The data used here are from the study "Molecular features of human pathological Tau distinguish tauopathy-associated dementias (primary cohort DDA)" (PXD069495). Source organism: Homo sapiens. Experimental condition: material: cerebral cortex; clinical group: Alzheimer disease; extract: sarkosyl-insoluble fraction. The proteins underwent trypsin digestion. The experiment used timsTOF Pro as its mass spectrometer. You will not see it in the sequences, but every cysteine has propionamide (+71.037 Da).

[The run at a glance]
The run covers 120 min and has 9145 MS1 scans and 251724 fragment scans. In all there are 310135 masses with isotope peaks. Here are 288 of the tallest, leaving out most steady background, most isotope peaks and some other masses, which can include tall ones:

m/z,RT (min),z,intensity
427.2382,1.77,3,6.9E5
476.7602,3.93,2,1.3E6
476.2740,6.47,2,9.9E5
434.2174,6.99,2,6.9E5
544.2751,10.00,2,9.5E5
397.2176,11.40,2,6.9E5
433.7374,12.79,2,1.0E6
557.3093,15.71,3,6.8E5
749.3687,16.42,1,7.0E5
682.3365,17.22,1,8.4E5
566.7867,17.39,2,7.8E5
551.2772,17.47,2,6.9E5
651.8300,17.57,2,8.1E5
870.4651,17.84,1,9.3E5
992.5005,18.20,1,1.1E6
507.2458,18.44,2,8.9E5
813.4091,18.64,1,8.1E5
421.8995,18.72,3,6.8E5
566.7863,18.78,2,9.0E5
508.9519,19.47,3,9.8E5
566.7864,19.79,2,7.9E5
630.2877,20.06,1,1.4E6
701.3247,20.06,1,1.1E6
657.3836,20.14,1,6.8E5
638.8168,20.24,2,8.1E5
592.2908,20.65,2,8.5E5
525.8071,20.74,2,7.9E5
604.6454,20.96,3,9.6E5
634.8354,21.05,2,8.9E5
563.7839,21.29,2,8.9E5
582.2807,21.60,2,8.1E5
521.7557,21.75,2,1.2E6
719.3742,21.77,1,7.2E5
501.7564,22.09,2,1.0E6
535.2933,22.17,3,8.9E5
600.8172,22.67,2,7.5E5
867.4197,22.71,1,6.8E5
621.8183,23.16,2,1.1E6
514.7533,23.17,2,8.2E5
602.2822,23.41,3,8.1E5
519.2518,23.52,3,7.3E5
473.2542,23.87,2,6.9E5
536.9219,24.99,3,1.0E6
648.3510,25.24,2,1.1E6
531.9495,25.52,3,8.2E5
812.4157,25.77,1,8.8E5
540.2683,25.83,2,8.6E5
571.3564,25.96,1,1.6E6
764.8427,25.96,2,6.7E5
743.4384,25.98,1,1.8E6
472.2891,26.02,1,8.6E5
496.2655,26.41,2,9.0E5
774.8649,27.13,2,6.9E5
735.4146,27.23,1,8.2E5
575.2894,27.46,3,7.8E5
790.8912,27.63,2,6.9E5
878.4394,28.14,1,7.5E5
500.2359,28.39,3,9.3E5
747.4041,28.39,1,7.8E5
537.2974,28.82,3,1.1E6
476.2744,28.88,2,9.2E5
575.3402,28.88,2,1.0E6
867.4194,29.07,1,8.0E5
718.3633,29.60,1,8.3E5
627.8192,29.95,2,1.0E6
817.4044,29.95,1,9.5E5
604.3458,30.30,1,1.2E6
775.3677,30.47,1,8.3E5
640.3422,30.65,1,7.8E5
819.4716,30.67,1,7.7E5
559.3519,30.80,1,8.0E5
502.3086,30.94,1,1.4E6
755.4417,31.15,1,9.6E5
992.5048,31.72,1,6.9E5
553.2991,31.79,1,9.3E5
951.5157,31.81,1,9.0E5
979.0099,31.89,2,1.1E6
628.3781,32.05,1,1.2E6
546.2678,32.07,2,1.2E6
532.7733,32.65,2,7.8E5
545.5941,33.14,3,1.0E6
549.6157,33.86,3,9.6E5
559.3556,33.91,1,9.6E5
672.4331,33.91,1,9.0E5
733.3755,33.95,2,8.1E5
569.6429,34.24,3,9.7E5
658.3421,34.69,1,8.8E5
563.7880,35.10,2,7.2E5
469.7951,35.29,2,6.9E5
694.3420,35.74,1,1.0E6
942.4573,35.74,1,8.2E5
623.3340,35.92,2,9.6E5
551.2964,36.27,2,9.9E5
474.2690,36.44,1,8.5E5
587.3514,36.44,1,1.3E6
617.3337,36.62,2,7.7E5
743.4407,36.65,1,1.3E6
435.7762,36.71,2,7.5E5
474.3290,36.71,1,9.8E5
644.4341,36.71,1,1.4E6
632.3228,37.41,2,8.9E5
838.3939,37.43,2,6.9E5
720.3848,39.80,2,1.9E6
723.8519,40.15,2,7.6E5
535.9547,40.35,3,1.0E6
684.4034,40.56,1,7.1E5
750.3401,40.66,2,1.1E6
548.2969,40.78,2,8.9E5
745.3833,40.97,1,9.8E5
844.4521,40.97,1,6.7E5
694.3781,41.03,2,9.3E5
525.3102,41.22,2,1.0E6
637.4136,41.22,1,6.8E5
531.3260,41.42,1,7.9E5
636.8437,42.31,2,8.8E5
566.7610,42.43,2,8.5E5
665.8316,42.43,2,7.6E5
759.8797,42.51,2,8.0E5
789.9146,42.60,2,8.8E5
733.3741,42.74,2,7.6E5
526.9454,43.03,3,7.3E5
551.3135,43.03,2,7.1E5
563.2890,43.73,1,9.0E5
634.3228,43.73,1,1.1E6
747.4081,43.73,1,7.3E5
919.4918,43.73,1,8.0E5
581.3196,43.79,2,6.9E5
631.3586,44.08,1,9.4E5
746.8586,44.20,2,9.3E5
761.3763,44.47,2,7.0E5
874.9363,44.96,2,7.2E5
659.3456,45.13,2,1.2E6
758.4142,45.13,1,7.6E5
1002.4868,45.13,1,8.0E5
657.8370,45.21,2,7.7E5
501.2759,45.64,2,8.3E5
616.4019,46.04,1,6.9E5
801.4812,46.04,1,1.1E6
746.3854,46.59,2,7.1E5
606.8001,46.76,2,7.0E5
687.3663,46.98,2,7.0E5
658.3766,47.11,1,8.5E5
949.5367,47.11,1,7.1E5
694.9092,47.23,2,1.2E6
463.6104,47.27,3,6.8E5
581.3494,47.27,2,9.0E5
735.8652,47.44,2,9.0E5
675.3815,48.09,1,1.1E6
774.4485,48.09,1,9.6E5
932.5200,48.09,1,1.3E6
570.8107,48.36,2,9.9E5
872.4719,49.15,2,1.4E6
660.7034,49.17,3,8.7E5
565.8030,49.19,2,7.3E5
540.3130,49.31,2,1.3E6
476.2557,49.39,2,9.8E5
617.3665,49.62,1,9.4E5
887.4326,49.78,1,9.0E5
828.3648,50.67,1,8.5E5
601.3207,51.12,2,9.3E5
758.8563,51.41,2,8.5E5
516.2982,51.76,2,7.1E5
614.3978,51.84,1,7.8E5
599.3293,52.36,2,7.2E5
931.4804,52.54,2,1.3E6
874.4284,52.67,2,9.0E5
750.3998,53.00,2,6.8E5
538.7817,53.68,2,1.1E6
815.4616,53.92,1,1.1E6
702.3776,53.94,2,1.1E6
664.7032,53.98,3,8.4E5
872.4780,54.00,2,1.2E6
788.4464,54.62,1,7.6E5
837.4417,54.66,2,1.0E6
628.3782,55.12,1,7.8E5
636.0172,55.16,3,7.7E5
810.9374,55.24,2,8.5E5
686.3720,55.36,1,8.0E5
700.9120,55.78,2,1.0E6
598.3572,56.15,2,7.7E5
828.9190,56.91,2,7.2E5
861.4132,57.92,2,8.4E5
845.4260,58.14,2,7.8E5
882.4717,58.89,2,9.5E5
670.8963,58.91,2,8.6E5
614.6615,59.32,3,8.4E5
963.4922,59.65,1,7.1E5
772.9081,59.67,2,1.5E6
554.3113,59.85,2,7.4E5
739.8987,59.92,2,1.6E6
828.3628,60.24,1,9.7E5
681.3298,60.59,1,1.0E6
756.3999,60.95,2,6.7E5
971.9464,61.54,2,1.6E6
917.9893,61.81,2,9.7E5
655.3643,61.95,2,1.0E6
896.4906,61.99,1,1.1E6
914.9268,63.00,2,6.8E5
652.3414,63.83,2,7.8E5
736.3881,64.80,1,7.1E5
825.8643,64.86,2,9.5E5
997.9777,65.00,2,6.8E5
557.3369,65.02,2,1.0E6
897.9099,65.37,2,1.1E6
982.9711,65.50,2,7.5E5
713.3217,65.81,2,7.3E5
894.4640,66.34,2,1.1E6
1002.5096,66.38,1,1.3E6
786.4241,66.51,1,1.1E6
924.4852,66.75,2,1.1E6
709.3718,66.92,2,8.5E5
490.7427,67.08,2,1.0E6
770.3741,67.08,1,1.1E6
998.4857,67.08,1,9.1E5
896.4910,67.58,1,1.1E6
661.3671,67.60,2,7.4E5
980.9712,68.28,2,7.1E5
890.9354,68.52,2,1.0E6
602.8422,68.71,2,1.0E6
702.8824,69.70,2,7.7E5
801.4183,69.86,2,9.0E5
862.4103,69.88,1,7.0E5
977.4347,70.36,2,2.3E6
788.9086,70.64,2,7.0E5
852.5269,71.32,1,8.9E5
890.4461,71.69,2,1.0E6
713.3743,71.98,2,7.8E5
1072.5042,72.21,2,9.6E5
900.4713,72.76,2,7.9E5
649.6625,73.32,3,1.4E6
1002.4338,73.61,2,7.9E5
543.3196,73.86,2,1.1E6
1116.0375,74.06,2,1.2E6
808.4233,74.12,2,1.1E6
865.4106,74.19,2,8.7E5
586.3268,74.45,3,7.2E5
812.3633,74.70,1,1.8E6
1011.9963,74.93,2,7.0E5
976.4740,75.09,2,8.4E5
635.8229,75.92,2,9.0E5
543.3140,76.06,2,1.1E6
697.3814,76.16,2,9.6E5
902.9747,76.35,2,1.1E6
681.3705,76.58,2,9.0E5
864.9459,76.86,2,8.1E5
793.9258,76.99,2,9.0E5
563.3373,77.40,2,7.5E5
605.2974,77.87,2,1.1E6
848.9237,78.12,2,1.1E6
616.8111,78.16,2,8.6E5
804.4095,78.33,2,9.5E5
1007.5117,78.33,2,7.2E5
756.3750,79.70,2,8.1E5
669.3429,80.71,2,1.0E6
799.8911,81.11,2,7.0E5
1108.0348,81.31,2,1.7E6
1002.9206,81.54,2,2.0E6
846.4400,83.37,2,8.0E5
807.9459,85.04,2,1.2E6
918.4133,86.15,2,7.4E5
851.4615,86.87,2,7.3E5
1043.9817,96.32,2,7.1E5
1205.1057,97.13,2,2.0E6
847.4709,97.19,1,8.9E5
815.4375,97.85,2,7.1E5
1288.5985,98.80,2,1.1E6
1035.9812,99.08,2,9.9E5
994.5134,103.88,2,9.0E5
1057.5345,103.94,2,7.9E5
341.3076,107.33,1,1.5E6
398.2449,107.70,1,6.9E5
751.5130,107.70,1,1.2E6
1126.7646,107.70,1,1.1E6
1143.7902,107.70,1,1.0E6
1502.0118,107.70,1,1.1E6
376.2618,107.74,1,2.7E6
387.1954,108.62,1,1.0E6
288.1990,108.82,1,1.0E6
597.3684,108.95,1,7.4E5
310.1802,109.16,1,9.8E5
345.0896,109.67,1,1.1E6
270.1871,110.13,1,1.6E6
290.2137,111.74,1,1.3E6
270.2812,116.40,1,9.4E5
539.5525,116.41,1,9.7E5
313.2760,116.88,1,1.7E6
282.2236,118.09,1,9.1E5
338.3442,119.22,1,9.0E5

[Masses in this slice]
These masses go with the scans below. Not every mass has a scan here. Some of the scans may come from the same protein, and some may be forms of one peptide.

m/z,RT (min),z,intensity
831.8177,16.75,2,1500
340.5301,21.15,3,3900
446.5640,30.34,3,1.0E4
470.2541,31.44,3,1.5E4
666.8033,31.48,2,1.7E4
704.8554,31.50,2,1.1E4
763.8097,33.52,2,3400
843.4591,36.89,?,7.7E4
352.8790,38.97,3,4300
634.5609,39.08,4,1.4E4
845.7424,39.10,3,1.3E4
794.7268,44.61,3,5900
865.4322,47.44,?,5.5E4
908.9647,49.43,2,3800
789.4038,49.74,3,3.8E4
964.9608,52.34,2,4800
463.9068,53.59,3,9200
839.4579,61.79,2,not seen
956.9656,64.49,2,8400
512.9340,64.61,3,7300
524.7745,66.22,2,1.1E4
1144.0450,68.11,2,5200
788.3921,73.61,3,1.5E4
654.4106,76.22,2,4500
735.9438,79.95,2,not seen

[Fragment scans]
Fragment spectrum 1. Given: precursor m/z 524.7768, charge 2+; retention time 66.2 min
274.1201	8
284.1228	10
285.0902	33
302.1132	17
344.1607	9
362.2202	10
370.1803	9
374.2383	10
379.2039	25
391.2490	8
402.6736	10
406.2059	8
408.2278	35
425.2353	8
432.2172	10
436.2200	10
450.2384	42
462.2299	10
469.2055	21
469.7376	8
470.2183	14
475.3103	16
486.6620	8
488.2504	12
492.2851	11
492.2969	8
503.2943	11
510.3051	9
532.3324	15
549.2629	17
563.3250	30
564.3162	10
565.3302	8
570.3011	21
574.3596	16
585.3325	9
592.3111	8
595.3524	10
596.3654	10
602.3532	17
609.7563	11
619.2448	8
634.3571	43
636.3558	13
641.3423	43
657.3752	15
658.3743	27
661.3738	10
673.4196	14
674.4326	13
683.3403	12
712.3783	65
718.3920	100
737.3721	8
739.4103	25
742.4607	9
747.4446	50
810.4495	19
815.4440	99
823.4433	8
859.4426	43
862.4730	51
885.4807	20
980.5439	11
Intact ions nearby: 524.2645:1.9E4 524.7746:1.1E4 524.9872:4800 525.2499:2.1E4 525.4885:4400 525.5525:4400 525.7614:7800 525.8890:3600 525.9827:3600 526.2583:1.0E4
Labelled peaks: 379.2039 y3, 450.2384 y4, 563.3250 y5, 634.3571 y6, 747.4446 y7, 862.4730 y8, 302.1132 b2, 274.1201 a2
Match: WDIAIATMK
Certainty: confident, 99%
Protein: Peptidyl-prolyl cis-trans isomerase FKBP4 (FKBP4, Q02790)

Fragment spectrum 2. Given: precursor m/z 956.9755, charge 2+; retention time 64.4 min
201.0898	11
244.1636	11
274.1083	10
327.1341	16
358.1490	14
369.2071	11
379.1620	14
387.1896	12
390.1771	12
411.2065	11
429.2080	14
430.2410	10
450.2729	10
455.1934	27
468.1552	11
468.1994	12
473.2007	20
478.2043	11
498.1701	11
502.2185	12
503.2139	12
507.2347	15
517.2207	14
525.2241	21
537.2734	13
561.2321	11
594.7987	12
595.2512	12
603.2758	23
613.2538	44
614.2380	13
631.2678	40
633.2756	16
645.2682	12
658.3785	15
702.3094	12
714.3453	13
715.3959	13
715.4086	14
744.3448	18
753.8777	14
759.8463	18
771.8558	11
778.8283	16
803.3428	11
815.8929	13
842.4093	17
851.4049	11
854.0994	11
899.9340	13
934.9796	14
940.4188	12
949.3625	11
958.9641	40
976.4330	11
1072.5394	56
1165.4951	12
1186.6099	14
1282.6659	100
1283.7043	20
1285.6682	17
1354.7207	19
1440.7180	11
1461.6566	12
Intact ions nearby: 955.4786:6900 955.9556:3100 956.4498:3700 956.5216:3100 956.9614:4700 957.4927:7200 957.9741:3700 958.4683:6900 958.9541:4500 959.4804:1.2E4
Labelled peaks: 244.1636 y2, 658.3785 y6, 715.3959 y7, 1072.5394 y10, 1282.6659 y12, 1440.7180 y14, 274.1083 b3, 473.2007 b5, 631.2678 b7, 327.1341 b4-H2O, 455.1934 b5-H2O, 613.2538 b7-H2O, 614.2380 b7-NH3, 603.2758 a7
Match: ESGAQSAPLPMEGVDISPK
Certainty: fairly confident, 85%
Competing matches: something else (doubtful, 15%)
Protein: Peptidyl-prolyl cis-trans isomerase FKBP4 (FKBP4, Q02790)

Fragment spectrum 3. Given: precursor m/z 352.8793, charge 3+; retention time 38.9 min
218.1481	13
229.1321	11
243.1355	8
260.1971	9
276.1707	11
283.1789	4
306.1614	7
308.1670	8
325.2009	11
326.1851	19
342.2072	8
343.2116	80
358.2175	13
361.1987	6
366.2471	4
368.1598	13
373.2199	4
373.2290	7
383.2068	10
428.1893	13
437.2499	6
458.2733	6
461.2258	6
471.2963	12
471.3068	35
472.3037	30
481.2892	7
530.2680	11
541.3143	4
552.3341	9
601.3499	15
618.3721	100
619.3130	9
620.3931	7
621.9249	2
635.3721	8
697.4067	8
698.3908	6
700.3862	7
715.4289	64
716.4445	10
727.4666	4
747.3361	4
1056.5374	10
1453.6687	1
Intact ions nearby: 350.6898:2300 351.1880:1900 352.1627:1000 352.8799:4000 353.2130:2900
Labelled peaks: 343.2116 y3, 471.3068 y4, 618.3721 y5, 715.4289 y6, 358.2175 y6++, 243.1355 b2, 342.2072 b3, 229.1321 y2-NH3, 325.2009 y3-H2O, 326.1851 y3-NH3, 601.3499 y5-NH3, 276.1707 FK internal, 373.2290 PFK internal, 541.3143 PFKPA internal
Match: IEVPFKPAR
Certainty: confident, 99%
Protein: Cytoplasmic aconitate hydratase (ACO1, P21399)

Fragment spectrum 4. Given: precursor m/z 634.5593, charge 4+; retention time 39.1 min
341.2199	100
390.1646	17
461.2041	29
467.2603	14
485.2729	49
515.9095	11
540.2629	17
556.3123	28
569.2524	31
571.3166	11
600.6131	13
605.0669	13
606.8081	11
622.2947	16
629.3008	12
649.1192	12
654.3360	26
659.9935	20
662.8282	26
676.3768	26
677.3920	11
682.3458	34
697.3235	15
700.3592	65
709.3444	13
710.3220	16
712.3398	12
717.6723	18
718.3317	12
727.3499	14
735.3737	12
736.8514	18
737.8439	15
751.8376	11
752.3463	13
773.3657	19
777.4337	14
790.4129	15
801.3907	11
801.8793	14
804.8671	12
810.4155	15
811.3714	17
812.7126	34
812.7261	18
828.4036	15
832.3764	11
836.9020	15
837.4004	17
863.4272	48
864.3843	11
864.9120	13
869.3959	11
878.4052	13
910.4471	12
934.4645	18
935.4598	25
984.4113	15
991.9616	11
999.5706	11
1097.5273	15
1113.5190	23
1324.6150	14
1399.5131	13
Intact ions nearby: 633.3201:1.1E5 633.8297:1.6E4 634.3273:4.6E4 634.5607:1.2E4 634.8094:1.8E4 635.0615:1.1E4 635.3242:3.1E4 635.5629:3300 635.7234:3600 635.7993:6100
Labelled peaks: 341.2199 y3, 485.2729 y5, 556.3123 y6, 700.3592 y8, 863.4272 y9, 934.4645 y10, 1097.5273 y11, 717.6723 y19+++, 812.7126 y22+++, 910.4471 b8, 606.8081 b10++, 801.3907 b13++, 836.9020 b14++, 467.2603 y5-H2O, 682.3458 y8-H2O, 540.2629 y11-H2O++, 804.8671 y15-NH3++, 390.1646 PEY internal, 461.2041 PEYA internal, 837.4004 b14++ iso1
Match: VGEVCHITCKPEYAYGSAGSPPK
Certainty: confident, 99%
Protein: Peptidyl-prolyl cis-trans isomerase FKBP4 (FKBP4, Q02790)

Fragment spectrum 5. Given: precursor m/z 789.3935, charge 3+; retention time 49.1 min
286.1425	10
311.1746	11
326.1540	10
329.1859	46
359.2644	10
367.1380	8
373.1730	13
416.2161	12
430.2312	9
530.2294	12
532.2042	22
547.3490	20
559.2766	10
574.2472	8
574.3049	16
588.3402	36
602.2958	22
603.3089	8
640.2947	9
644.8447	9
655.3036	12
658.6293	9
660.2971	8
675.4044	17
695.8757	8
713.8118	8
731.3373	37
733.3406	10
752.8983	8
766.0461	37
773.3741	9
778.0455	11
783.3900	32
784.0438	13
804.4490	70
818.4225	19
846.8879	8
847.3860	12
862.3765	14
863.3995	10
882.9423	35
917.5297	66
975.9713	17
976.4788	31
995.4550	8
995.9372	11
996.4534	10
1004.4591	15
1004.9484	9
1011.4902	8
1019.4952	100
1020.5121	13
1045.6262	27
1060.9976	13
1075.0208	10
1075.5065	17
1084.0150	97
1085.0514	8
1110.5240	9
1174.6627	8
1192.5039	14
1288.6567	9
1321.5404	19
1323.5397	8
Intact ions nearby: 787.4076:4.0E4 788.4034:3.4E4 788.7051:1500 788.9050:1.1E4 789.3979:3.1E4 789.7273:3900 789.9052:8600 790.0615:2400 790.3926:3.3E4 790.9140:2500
Labelled peaks: 359.2644 y3, 547.3490 y5, 675.4044 y6, 804.4490 y7, 917.5297 y8, 1045.6262 y9, 1174.6627 y10, 695.8757 y12++, 752.8983 y13++, 818.4225 y14++, 882.9423 y15++, 975.9713 y16++, 1019.4952 y17++, 1084.0150 y18++, 329.1859 b3, 416.2161 b4, 602.2958 b5, 731.3373 b6, 862.3765 b7, 1192.5039 b10, 1321.5404 b11, 1004.4591 b17++, 1060.9976 b18++, 1110.5240 b19++, 1075.0208 y18-H2O++, 1075.5065 y18-NH3++, 311.1746 b3-H2O, 995.4550 b17-H2O++, 995.9372 b17-NH3++, 783.3900 parent-H2O+++, 430.2312 QSTI internal, 532.2042 ESWE internal, 976.4788 y16++ iso1
Match: AKESWEMNSEEKLEQSTIVK
Certainty: confident, 99%
Protein: Peptidyl-prolyl cis-trans isomerase FKBP4 (FKBP4, Q02790)

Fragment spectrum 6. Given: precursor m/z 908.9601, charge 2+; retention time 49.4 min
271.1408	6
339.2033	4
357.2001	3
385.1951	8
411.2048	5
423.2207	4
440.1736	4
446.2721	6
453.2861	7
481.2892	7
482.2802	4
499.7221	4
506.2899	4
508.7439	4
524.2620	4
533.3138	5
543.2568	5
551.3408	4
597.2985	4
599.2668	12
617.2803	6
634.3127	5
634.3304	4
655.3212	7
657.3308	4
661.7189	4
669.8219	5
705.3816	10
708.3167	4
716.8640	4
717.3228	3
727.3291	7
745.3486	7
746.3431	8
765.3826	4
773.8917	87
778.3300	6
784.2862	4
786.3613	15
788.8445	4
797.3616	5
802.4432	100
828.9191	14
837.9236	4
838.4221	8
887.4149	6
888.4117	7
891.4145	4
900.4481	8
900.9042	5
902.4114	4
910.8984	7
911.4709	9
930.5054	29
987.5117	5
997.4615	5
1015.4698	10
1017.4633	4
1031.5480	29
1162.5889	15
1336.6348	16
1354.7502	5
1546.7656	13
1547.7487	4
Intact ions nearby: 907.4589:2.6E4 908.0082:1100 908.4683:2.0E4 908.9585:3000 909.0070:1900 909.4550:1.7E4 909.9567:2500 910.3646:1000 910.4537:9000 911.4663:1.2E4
Labelled peaks: 446.2721 y4, 533.3138 y5, 705.3816 y7, 802.4432 y8, 930.5054 y9, 1031.5480 y10, 1162.5889 y11, 1336.6348 y12, 1546.7656 y14, 773.8917 y14++, 837.9236 y15++, 271.1408 b3, 655.3212 b6, 786.3613 b7, 887.4149 b8, 1015.4698 b9, 716.8640 y13-NH3++, 765.3826 y14-NH3++, 828.9191 y15-H2O++, 997.4615 b9-H2O, 900.4481 parent-NH3++, 339.2033 QPL internal, 617.2803 PLCMT internal, 838.4221 y15++ iso1
Match: AAQPLCMTQPTASGTLR
Certainty: confident, 99%
Protein: Rhotekin (RTKN, Q9BST9)

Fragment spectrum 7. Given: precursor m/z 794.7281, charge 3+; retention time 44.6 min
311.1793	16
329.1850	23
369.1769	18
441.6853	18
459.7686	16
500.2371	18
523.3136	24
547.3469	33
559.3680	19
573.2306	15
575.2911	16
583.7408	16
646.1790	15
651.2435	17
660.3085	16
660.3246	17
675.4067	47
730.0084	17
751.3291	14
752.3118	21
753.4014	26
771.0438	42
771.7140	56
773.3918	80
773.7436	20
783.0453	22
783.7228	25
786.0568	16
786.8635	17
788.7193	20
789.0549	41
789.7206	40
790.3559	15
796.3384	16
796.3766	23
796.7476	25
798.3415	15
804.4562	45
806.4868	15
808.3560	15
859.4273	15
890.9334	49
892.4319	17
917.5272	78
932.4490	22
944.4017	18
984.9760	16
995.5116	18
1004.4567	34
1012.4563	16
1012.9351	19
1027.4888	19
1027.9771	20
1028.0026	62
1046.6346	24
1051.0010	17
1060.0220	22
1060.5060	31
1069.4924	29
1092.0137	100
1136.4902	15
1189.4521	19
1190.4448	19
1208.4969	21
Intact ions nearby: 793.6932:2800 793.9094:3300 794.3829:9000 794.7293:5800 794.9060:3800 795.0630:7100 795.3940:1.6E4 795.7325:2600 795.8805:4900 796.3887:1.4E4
Relative to scan 5, this peptide measures about 16.00 Da heavier. Shared peaks include that scan's b3, y5, y6, y7 and y8. Shifted by that mass, divided by the ion's charge: scan 5's b10 to 1208.4969, b17++ to 1012.4563, y15++ to 890.9334, y17++ to 1027.4888, y18++ to 1092.0137.
Labelled peaks: 547.3469 y5, 675.4067 y6, 804.4562 y7, 917.5272 y8, 523.3136 y9++, 890.9334 y15++, 1027.4888 y17++, 1092.0137 y18++, 771.0438 y19+++, 329.1850 b3, 1208.4969 b10, 1012.4563 b17++, 1060.0220 y18-CH4SO++, 773.3918 parent-CH4SO+++, 788.7193 parent-H2O+++, 789.0549 parent-NH3+++
Match: AKESWEM(ox)NSEEKLEQSTIVK
Certainty: confident, 99%
Protein: Peptidyl-prolyl cis-trans isomerase FKBP4 (FKBP4, Q02790)

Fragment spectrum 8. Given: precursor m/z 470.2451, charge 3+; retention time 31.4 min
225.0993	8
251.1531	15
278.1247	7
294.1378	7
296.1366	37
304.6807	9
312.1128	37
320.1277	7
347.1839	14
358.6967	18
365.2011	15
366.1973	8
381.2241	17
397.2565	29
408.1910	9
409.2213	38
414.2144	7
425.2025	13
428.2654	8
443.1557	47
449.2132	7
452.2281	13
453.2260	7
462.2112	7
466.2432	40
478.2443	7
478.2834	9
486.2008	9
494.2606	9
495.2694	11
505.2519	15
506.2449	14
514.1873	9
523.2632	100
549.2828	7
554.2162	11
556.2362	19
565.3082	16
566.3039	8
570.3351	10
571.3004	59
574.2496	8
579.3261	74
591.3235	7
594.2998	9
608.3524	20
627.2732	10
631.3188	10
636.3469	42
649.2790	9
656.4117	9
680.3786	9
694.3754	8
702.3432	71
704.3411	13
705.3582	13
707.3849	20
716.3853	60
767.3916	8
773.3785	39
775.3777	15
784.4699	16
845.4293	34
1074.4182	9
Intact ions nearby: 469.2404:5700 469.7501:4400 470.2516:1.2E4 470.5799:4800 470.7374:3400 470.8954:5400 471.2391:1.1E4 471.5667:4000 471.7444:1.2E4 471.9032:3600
Labelled peaks: 397.2565 y3, 571.3004 y4, 702.3432 y5, 773.3785 y6, 296.1366 b3, 409.2213 b4, 523.2632 b5, 636.3469 b6, 707.3849 b7, 278.1247 b3-H2O, 505.2519 b5-H2O, 381.2241 a4, 495.2694 a5, 608.3524 a6, 443.1557 MCH internal, 452.2281 SHLN internal, 514.1873 AMCH internal, 556.2362 MCHL internal
Match: ASHLNLAMCHLK
Certainty: confident, 99%
Protein: Peptidyl-prolyl cis-trans isomerase FKBP4 (FKBP4, Q02790)

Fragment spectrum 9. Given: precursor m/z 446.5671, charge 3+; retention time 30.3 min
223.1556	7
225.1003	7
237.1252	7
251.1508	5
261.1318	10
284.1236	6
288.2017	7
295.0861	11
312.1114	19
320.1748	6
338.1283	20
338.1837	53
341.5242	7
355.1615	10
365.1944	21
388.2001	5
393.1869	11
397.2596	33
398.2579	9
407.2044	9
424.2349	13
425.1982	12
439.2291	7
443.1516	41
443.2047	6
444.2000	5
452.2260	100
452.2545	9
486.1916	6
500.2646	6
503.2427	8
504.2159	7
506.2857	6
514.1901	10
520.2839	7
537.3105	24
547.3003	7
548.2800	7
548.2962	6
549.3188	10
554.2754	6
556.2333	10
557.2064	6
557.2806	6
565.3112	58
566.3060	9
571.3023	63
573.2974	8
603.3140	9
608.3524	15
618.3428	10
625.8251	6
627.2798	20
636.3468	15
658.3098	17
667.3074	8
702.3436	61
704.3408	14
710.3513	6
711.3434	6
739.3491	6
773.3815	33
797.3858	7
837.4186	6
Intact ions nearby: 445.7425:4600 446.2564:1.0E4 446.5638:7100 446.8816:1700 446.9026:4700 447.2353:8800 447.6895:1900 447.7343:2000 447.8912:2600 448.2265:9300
Relative to scan 8, this peptide measures about 71.03 Da lighter. Shared peaks include scan 8's y3, y4, y5 and y6. Shifted by that mass: scan 8's b3 to 225.1003 (b2 here), b4 to 338.1837 (b3 here), b5 to 452.2260 (b4 here), b6 to 565.3112 (b5 here), b7 to 636.3468 (b6 here).
Labelled peaks: 397.2596 y3, 571.3023 y4, 702.3436 y5, 773.3815 y6, 625.8251 y10++, 225.1003 b2, 338.1837 b3, 452.2260 b4, 565.3112 b5, 636.3468 b6, 554.2754 y4-NH3, 320.1748 b3-H2O, 547.3003 b5-H2O, 548.2800 b5-NH3, 618.3428 b6-H2O, 608.3524 a6, 223.1556 HL-CO internal, 251.1508 HL internal, 312.1114 CH internal, 365.1944 HLN internal, 425.1982 CHL internal, 443.1516 MCH internal, 514.1901 AMCH internal
Match: SHLNLAMCHLK
Certainty: confident, 99%
Protein: Peptidyl-prolyl cis-trans isomerase FKBP4 (FKBP4, Q02790)

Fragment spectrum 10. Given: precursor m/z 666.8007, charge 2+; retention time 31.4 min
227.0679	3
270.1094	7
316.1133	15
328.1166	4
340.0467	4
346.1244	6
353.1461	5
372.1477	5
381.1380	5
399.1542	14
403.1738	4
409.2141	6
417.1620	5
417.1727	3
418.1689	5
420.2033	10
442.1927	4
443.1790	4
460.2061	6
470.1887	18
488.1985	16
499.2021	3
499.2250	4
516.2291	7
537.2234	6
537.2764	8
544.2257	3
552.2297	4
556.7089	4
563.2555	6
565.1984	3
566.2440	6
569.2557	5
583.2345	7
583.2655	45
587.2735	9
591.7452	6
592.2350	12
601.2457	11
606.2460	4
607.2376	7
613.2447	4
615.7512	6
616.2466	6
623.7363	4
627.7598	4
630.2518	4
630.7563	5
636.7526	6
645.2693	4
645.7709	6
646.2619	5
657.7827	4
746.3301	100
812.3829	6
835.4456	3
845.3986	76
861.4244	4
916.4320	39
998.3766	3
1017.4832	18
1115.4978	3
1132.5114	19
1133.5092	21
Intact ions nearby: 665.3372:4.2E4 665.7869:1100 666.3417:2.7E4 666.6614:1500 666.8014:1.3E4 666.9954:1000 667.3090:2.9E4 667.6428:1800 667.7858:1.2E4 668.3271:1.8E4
Labelled peaks: 420.2033 y3, 583.2655 y4, 746.3301 y5, 845.3986 y6, 916.4320 y7, 1017.4832 y8, 1132.5114 y9, 316.1133 b3, 417.1620 b4, 488.1985 b5, 587.2735 b6, 403.1738 y3-NH3, 566.2440 y4-NH3, 399.1542 b4-H2O, 470.1887 b5-H2O, 569.2557 b6-H2O, 460.2061 a5, 328.1166 EDT-H2O internal, 346.1244 EDT internal, 1133.5092 y9 iso1
Match: AEDTAVYYCAR
Certainty: confident, 99%
Protein: Immunoglobulin alpha-2 heavy chain (P0DOX2) (or a close relative)

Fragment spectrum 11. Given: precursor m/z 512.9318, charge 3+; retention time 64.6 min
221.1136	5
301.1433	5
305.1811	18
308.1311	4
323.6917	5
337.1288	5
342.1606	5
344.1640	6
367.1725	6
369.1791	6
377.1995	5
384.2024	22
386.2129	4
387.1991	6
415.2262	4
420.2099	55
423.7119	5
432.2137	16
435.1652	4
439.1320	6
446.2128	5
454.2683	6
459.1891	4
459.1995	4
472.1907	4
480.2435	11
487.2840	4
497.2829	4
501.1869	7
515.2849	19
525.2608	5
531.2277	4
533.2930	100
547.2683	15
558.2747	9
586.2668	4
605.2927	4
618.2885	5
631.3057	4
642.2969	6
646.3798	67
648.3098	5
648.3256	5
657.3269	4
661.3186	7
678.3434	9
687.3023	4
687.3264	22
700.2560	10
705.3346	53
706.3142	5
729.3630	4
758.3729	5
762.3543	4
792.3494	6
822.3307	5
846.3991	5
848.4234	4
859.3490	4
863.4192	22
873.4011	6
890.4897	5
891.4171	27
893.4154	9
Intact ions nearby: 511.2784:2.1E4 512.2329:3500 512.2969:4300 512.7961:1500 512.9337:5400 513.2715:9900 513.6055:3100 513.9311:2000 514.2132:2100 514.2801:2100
Labelled peaks: 305.1811 y3, 420.2099 y4, 533.2930 y5, 646.3798 y6, 323.6917 y6++, 384.2024 b3, 547.2683 b4, 648.3098 b5, 705.3346 b6, 891.4171 b7, 446.2128 b7++, 515.2849 y5-H2O, 687.3264 b6-H2O, 344.1640 b6-H2O++, 873.4011 b7-H2O, 863.4192 a7, 459.1995 HYTG internal
Match: FVHYTGWLLDGTK
Certainty: confident, 99%
Protein: Peptidyl-prolyl cis-trans isomerase FKBP4 (FKBP4, Q02790)

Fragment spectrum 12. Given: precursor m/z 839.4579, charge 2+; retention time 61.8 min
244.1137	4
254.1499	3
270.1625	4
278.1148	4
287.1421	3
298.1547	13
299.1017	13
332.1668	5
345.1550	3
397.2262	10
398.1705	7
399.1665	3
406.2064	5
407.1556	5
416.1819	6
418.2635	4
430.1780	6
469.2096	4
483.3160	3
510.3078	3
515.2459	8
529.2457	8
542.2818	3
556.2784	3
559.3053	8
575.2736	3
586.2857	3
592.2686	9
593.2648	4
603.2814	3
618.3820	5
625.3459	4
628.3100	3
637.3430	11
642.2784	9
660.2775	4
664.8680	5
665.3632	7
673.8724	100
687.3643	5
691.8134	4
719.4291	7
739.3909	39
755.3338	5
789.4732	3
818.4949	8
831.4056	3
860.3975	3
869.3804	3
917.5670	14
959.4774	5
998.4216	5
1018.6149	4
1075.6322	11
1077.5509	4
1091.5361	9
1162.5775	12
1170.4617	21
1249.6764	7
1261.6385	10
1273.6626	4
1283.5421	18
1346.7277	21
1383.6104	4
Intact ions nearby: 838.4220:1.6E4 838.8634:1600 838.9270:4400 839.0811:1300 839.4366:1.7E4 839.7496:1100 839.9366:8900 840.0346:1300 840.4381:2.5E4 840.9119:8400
Labelled peaks: 418.2635 y4, 618.3820 y6, 719.4291 y7, 818.4949 y8, 917.5670 y9, 1018.6149 y10, 1075.6322 y11, 1249.6764 y12, 625.3459 y12++, 1346.7277 y13, 673.8724 y13++, 739.3909 y14++, 332.1668 b3, 660.2775 b6, 860.3975 b8, 959.4774 b9, 664.8680 y13-H2O++, 665.3632 y13-NH3++, 642.2784 b6-H2O, 430.1780 PCGT internal, 529.2457 PCGTV internal, 628.3100 PCGTVV internal
Match: TVMPCGTVVTTVTAVK
Certainty: confident, 99%
Protein: C2 domain-containing protein 2 (C2CD2, Q9Y426)
Further peaks fit a co-eluting peptide: NDSVVAGGGAIEMELSK/2 at m/z 838.92, with 515.2459 b5, 586.2857 b6, 1091.5361 y11, 1162.5775 y12, 1261.6385 y13

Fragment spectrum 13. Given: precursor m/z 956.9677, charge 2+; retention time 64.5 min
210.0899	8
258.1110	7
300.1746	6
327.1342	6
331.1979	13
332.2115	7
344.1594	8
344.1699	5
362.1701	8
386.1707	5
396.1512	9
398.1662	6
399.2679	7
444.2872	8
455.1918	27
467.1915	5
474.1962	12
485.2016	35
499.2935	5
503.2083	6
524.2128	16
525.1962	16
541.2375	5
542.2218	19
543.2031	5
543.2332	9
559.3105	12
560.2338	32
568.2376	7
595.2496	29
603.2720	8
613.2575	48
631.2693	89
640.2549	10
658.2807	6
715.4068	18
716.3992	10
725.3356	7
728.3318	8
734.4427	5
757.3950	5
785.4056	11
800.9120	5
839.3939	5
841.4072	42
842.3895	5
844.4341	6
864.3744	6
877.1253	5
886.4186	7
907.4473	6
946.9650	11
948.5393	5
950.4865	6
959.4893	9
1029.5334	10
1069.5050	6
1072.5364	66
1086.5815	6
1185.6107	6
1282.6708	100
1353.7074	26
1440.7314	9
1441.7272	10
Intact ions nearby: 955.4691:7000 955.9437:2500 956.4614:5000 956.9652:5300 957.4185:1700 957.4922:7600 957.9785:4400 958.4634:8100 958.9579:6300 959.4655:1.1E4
The same precursor as scan 2 and at about the same time. Recurring here: that scan's b7, y7, y10, y12 and y14.
Labelled peaks: 331.1979 y3, 444.2872 y4, 559.3105 y5, 715.4068 y7, 844.4341 y8, 1072.5364 y10, 1185.6107 y11, 1282.6708 y12, 1353.7074 y13, 1440.7314 y14, 560.2338 b6, 631.2693 b7, 728.3318 b8, 841.4072 b9, 1069.5050 b11, 327.1342 b4-H2O, 455.1918 b5-H2O, 542.2218 b6-H2O, 543.2031 b6-NH3, 613.2575 b7-H2O, 603.2720 a7, 344.1594 SGAQ internal, 1441.7272 y14 iso1
Match: ESGAQSAPLPMEGVDISPK
Certainty: confident, 99%
Protein: Peptidyl-prolyl cis-trans isomerase FKBP4 (FKBP4, Q02790)

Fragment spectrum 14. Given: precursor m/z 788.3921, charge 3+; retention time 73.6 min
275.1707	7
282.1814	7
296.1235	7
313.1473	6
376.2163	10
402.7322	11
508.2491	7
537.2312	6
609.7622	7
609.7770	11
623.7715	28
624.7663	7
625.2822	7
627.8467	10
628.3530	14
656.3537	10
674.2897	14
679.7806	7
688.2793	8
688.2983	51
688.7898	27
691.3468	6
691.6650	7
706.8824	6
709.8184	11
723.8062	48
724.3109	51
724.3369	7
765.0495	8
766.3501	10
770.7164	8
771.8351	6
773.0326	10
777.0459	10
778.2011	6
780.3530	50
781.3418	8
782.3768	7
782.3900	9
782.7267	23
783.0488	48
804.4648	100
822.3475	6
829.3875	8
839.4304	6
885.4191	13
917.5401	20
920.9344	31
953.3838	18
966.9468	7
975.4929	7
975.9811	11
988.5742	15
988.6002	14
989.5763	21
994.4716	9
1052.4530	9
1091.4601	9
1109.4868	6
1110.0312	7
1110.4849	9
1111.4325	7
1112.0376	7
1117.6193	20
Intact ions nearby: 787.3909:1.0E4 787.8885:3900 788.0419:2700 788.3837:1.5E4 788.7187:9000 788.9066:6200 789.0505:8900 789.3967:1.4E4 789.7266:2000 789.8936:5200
Labelled peaks: 275.1707 y2, 376.2163 y3, 804.4648 y7, 402.7322 y7++, 917.5401 y8, 988.5742 y9, 1117.6193 y10, 627.8467 y11++, 656.3537 y12++, 953.3838 b8, 1052.4530 b9, 1109.4868 b10, 623.7715 b11++, 688.2983 b12++, 723.8062 b13++, 780.3530 b14++, 885.4191 b16++, 920.9344 b17++, 994.4716 b18++, 1091.4601 b10-H2O, 679.7806 b12-NH3++, 771.8351 b14-NH3++, 782.3900 parent-H2O+++, 782.7267 parent-NH3+++, 282.1814 ALP internal, 628.3530 y11++ iso1, 724.3109 b13++ iso1
Match: KGET(-h2o)FSCM(ox)VGHEALPLAFTQK
Certainty: tentative, 40%
Competing matches: KGETFS(-h2o)CM(ox)VGHEALPLAFTQK (doubtful, 30%); KGE(-h2o)TFSCM(ox)VGHEALPLAFTQK (doubtful, 20%)
Too few site-determining ions to place the modification firmly.
Protein: Immunoglobulin alpha-2 heavy chain (P0DOX2) (or a close relative)

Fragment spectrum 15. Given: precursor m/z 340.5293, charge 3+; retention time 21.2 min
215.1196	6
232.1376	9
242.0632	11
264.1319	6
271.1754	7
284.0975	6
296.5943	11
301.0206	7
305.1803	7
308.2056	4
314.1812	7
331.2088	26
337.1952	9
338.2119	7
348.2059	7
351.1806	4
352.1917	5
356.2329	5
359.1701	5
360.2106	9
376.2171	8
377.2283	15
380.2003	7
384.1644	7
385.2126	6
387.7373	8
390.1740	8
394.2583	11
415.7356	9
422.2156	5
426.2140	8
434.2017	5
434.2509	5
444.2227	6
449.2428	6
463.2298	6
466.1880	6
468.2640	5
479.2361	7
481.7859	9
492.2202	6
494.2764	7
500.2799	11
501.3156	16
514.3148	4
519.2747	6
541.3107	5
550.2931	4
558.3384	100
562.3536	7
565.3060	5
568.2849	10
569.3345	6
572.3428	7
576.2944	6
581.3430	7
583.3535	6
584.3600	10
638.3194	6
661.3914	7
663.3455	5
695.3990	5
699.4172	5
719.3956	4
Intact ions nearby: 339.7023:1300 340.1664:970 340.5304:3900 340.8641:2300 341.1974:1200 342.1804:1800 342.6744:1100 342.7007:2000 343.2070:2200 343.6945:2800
Labelled peaks: 232.1376 y2, 331.2088 y3, 501.3156 y5, 558.3384 y6, 695.3990 y7, 348.2059 y7++, 481.7859 y10++, 519.2747 b6, 576.2944 b7, 314.1812 y3-NH3, 541.3107 y6-NH3
Match: GPGLHGGIVGR
Certainty: confident, 99%
Protein: Filamin-B (FLNB, O75369)

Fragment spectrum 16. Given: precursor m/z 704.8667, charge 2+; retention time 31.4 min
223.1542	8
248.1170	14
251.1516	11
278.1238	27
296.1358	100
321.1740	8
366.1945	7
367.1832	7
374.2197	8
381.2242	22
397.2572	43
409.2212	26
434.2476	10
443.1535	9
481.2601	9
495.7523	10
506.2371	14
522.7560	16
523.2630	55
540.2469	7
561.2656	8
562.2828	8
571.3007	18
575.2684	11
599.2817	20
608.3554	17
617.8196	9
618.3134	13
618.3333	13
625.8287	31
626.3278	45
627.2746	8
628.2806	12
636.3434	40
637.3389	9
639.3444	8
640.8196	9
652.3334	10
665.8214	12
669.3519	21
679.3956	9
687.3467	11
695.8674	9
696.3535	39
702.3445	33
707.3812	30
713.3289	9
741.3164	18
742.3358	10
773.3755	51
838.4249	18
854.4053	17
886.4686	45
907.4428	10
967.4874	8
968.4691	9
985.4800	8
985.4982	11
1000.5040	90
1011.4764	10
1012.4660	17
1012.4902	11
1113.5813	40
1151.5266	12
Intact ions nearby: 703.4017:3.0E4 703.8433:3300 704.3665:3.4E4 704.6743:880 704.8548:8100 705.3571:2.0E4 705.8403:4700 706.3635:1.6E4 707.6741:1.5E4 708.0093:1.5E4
The same neutral mass as scan 8, in a different charge state and at about the same time. Recurring here: that scan's b4, b5, b6, b7, y3, y4, y5 and y6.
Labelled peaks: 397.2572 y3, 571.3007 y4, 702.3445 y5, 773.3755 y6, 886.4686 y7, 1000.5040 y8, 1113.5813 y9, 625.8287 y10++, 669.3519 y11++, 296.1358 b3, 409.2212 b4, 523.2630 b5, 636.3434 b6, 707.3812 b7, 838.4249 b8, 1012.4660 b9, 575.2684 b10++, 278.1238 b3-H2O, 506.2371 b5-NH3, 618.3333 b6-H2O, 381.2242 a4, 608.3554 a6, 695.8674 parent-H2O++, 696.3535 parent-NH3++, 223.1542 HL-CO internal, 251.1516 HL internal, 443.1535 MCH internal, 626.3278 y10++ iso1
Match: ASHLNLAMCHLK
Certainty: confident, 99%
Protein: Peptidyl-prolyl cis-trans isomerase FKBP4 (FKBP4, Q02790)

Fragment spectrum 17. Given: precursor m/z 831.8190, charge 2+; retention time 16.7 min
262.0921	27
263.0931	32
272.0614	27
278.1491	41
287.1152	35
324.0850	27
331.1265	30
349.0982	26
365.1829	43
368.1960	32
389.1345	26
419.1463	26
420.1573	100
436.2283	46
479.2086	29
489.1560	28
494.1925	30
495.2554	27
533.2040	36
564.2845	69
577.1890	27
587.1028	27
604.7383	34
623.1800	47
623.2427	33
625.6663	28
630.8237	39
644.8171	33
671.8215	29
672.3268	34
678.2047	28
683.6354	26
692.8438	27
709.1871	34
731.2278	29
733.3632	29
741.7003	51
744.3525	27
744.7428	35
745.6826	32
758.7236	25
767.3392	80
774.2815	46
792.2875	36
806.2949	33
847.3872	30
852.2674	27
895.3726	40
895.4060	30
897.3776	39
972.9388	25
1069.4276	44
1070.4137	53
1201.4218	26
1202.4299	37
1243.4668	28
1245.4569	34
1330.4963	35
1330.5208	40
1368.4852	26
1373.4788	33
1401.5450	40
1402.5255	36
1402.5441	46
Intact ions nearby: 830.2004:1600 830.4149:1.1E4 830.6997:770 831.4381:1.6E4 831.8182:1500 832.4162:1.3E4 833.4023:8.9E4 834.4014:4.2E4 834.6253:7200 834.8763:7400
Labelled peaks: 278.1491 y2, 365.1829 y3, 436.2283 y4, 564.2845 y5, 895.3726 y8, 1069.4276 y9, 1243.4668 y10, 1330.4963 y11, 1401.5450 y12, 420.1573 b4, 331.1265 DSQ internal, 1402.5441 y12 iso1
Match: CSASCCEDSQASMK
Certainty: confident, 99%
Protein: Protein FAM136A (FAM136A, Q96C01)

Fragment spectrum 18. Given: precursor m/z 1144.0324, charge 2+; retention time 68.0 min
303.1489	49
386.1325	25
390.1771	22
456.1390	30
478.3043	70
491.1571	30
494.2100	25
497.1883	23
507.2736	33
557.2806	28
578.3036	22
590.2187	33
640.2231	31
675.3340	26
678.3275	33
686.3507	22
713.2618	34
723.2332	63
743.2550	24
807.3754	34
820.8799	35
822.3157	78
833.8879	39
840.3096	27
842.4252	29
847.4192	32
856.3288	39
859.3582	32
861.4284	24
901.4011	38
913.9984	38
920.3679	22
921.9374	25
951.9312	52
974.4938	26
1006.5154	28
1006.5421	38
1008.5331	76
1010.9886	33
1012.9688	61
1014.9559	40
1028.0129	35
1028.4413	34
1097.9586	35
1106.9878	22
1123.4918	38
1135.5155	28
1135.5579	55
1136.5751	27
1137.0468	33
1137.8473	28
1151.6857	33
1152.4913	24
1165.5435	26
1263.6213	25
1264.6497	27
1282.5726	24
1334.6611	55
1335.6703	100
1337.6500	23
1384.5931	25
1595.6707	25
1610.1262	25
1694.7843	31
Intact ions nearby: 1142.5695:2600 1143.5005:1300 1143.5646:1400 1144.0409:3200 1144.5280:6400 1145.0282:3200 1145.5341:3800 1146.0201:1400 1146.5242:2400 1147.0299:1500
Labelled peaks: 1006.5154 y9, 1135.5579 y10, 1263.6213 y11, 1334.6611 y12, 491.1571 b5, 590.2187 b6, 840.3096 b8, 1152.4913 b11, 822.3157 b8-H2O, 1135.5155 parent-NH3++
Match: N(deam)GSCGVSYIAQEPGNYEVSIK
Certainty: fairly confident, 85%
Competing matches: something else (doubtful, 15%)
Protein: Filamin-B (FLNB, O75369)

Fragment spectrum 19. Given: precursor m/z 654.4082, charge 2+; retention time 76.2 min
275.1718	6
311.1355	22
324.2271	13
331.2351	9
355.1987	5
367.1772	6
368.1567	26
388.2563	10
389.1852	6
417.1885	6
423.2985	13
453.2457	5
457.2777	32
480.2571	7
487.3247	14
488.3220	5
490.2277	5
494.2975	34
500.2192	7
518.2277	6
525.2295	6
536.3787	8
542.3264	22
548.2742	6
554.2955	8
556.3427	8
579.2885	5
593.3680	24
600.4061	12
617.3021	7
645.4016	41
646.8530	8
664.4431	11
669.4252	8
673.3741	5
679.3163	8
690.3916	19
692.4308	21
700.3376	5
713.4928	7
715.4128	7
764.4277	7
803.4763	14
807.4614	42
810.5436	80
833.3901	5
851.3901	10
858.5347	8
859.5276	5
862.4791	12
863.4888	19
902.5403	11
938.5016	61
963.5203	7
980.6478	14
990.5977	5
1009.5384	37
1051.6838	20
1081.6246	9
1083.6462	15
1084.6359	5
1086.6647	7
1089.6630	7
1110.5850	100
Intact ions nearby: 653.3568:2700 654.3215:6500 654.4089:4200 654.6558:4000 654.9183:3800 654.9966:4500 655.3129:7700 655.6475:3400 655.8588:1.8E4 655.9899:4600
Labelled peaks: 275.1718 y3, 388.2563 y4, 487.3247 y5, 600.4061 y6, 713.4928 y7, 810.5436 y8, 980.6478 y10, 1051.6838 y11, 311.1355 b3-NH3, 367.1772 b4-H2O, 368.1567 b4-NH3, 480.2571 b5-H2O, 690.3916 b7-H2O, 803.4763 b8-H2O, 902.5403 b9-H2O, 1086.6647 b11-H2O, 645.4016 parent-H2O++, 324.2271 LPL internal, 423.2985 PLIV internal, 536.3787 PLIVL internal
Match: QQAGLPLIVLAGK
Certainty: confident, 99%
Protein: Cytoplasmic aconitate hydratase (ACO1, P21399)

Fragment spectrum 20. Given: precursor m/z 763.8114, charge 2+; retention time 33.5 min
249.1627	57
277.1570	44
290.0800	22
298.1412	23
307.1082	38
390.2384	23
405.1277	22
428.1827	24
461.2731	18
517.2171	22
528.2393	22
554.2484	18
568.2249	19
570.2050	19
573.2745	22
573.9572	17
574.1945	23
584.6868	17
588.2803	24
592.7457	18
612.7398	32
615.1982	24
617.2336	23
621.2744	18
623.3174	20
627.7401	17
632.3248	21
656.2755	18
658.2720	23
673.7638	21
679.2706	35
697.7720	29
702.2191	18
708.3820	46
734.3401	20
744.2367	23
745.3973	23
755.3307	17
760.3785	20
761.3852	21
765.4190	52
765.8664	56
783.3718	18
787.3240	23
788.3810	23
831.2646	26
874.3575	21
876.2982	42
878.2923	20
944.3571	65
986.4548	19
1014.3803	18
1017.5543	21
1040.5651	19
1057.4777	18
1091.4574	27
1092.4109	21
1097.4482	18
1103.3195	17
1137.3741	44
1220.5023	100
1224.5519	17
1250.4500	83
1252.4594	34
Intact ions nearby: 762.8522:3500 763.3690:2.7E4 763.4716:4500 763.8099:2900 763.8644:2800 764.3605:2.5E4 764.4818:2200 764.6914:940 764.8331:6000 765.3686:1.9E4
Labelled peaks: 307.1082 y2, 876.2982 y6, 1137.3741 y8, 1250.4500 y9, 277.1570 b2, 390.2384 b3, 788.3810 b6, 1091.4574 b8, 1220.5023 b9, 697.7720 b10++, 290.0800 y2-NH3, 673.7638 y10-NH3++, 249.1627 a2, 760.3785 a6, 615.1982 CHCE internal
Match: YILSCHCEECN
Certainty: confident, 99%
Protein: Norrin (NDP, Q00604)

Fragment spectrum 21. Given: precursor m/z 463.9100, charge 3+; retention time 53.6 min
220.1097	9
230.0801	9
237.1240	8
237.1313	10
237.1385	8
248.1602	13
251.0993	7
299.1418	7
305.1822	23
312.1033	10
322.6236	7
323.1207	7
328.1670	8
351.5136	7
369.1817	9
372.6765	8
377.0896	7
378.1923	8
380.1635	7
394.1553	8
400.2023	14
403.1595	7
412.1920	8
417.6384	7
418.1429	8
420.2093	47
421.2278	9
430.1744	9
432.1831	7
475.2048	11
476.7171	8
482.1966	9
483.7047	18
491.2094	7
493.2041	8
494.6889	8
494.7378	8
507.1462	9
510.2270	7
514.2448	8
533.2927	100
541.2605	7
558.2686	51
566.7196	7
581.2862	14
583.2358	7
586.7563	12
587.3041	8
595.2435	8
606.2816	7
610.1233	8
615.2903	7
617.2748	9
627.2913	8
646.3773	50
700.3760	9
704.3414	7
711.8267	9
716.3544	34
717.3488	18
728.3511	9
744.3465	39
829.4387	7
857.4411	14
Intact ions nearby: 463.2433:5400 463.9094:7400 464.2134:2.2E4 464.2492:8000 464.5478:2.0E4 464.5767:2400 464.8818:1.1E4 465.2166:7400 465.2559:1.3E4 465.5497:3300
Compared with scan 11, the neutral mass is about 147.07 Da lighter. Shared peaks include scan 11's y3, y4, y5 and y6. Moved by the same mass, divided by the ion's charge: scan 11's b4 to 400.2023 (b3 here), b6 to 558.2686 (b5 here), b7 to 744.3465 (b6 here), b7++ to 372.6765 (b6++ here).
Labelled peaks: 248.1602 y2, 305.1822 y3, 420.2093 y4, 533.2927 y5, 646.3773 y6, 400.2023 b3, 558.2686 b5, 744.3465 b6, 372.6765 b6++, 716.3544 a6
Match: VHYTGWLLDGTK
Certainty: confident, 99%
Protein: Peptidyl-prolyl cis-trans isomerase FKBP4 (FKBP4, Q02790)

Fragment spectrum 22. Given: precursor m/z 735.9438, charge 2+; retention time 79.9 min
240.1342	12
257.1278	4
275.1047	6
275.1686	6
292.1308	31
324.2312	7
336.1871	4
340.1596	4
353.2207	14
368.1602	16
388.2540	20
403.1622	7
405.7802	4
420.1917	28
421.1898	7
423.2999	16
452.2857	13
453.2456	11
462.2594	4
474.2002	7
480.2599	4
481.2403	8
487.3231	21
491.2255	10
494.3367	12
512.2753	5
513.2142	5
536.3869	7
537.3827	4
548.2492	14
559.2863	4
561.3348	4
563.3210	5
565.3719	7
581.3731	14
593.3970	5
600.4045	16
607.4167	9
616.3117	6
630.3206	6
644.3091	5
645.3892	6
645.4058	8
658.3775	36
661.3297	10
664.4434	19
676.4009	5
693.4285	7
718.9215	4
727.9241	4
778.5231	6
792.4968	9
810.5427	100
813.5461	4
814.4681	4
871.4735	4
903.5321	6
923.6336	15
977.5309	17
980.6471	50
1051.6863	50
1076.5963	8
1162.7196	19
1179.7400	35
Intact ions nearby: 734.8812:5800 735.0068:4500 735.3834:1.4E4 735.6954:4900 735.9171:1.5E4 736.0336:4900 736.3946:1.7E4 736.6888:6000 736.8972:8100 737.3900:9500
Relative to scan 19, the neutral mass is about 163.07 Da heavier. Recurring here: that scan's y3, y4, y5, y6, y8, y10 and y11.
Labelled peaks: 275.1686 y3, 388.2540 y4, 487.3231 y5, 600.4045 y6, 810.5427 y8, 405.7802 y8++, 923.6336 y9, 980.6471 y10, 1051.6863 y11, 1179.7400 y12, 292.1308 b2, 420.1917 b3, 491.2255 b4, 548.2492 b5, 661.3297 b6, 871.4735 b8, 1162.7196 y12-NH3, 275.1047 b2-NH3, 403.1622 b3-NH3, 474.2002 b4-NH3, 644.3091 b6-NH3, 607.4167 PLIVLA internal
Match: YQQAGLPLIVLAGK
Certainty: confident, 99%
Protein: Cytoplasmic aconitate hydratase (ACO1, P21399)

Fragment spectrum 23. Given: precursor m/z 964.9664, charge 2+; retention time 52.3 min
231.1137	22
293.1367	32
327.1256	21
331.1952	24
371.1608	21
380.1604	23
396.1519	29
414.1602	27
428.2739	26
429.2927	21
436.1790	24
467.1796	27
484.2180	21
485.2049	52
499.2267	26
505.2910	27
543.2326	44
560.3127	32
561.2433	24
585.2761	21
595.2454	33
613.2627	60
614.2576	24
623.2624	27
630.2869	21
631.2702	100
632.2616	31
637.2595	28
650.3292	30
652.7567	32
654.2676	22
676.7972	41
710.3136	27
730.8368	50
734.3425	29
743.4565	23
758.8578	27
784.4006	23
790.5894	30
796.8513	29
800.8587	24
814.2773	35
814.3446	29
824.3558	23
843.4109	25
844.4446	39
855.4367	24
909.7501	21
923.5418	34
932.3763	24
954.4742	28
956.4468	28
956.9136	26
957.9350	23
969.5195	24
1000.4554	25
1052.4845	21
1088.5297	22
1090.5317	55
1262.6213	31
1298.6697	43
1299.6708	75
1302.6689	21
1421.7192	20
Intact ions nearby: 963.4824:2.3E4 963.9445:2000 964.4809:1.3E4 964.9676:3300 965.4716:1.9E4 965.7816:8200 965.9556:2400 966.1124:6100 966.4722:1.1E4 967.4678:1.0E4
Labelled peaks: 331.1952 y3, 844.4446 y8, 1088.5297 y10, 1298.6697 y12, 631.2702 b7, 613.2627 b7-H2O, 710.3136 b8-H2O, 956.4468 parent-NH3++
Match: ESGAQSAPLPM(ox)EGVDISPK
Certainty: doubtful, 20%
Competing matches: ESGAQSAPLP(ox)MEGVDISPK (doubtful, 5%); something else (leaning, 75%)
Too few site-determining ions to place the modification firmly.
Protein: Peptidyl-prolyl cis-trans isomerase FKBP4 (FKBP4, Q02790), if the peptide is right

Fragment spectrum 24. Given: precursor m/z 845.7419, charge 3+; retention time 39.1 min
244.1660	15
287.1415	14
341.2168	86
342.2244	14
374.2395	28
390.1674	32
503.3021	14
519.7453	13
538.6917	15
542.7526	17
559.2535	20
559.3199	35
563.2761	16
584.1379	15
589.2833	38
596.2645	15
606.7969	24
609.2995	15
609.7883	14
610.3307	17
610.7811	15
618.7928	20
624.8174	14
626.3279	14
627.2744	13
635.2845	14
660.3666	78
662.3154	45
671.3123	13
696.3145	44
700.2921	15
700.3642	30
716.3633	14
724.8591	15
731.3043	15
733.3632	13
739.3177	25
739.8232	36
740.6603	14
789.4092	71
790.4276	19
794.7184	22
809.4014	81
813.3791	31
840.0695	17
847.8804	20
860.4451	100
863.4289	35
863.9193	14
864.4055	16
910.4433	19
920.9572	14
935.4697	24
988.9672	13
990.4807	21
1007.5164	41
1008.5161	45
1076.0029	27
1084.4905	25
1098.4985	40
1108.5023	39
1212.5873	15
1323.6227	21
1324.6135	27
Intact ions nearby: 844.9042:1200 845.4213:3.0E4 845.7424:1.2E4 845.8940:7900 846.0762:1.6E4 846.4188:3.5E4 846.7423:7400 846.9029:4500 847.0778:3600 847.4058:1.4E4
The same neutral mass as scan 4, at another charge and at about the same time. Recurring here: scan 4's b8, b10++, y3, y8 and y9.
Labelled peaks: 244.1660 y2, 341.2168 y3, 700.3642 y8, 863.4289 y9, 1323.6227 y13, 662.3154 y13++, 813.3791 y15++, 863.9193 y16++, 1076.0029 y19++, 559.2535 b5, 696.3145 b6, 809.4014 b7, 910.4433 b8, 1084.4905 b9, 542.7526 b9++, 1212.5873 b10, 606.7969 b10++, 840.0695 parent-NH3+++, 390.1674 PEY internal
Match: VGEVCHITCKPEYAYGSAGSPPK
Certainty: confident, 99%
Protein: Peptidyl-prolyl cis-trans isomerase FKBP4 (FKBP4, Q02790)

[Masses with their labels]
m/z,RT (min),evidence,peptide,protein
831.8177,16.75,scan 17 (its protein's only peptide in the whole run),CSASCCEDSQASMK,FAM136A (rests on one peptide)
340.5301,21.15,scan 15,GPGLHGGIVGR,FLNB
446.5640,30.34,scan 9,SHLNLAMCHLK,FKBP4
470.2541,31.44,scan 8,ASHLNLAMCHLK,FKBP4
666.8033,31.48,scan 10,AEDTAVYYCAR,Immunoglobulin alpha-2 heavy chain (P0DOX2) (or a close relative)
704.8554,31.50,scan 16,ASHLNLAMCHLK,FKBP4
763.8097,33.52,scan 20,YILSCHCEECN,NDP
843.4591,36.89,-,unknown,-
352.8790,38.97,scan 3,IEVPFKPAR,ACO1
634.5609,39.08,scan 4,VGEVCHITCKPEYAYGSAGSPPK,FKBP4
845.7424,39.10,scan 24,VGEVCHITCKPEYAYGSAGSPPK,FKBP4
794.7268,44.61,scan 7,AKESWEM(ox)NSEEKLEQSTIVK,FKBP4
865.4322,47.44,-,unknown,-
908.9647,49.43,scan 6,AAQPLCMTQPTASGTLR,RTKN
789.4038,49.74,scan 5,AKESWEMNSEEKLEQSTIVK,FKBP4
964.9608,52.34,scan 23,ESGAQSAPLPM(ox)EGVDISPK (only a guess),"FKBP4, if the peptide is right"
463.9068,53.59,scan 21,VHYTGWLLDGTK,FKBP4
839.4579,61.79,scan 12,TVMPCGTVVTTVTAVK,C2CD2
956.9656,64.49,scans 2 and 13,ESGAQSAPLPMEGVDISPK,FKBP4
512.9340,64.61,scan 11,FVHYTGWLLDGTK,FKBP4
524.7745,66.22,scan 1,WDIAIATMK,FKBP4
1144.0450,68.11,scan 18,N(deam)GSCGVSYIAQEPGNYEVSIK,FLNB
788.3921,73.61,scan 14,KGET(-h2o)FSCM(ox)VGHEALPLAFTQK (site uncertain),Immunoglobulin alpha-2 heavy chain (P0DOX2) (or a close relative)
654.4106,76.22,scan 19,QQAGLPLIVLAGK,ACO1
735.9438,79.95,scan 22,YQQAGLPLIVLAGK,ACO1

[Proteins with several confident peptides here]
- Scans 1, 2, 4, 5, 7, 8, 9, 11, 13, 16, 21 and 24: 8 peptides of Peptidyl-prolyl cis-trans isomerase FKBP4 (FKBP4, Q02790). These scans cover residues 10-28, 54-66, 90-121, 255-274 and 320-331 of its 459 residues. Scan 23 may belong here too.
- Scans 3, 19 and 22: 3 peptides of Cytoplasmic aconitate hydratase (ACO1, P21399). These scans cover residues 74-82 and 759-772 of its 889 residues.
- Scans 10 and 14: 2 peptides of Immunoglobulin alpha-2 heavy chain (P0DOX2). These scans cover residues 87-97 and 409-429 of its 455 residues. Each could also come from a close relative.
- Scans 15 and 18: 2 peptides of Filamin-B (FLNB, O75369). These scans cover residues 556-566 and 2245-2265 of its 2602 residues.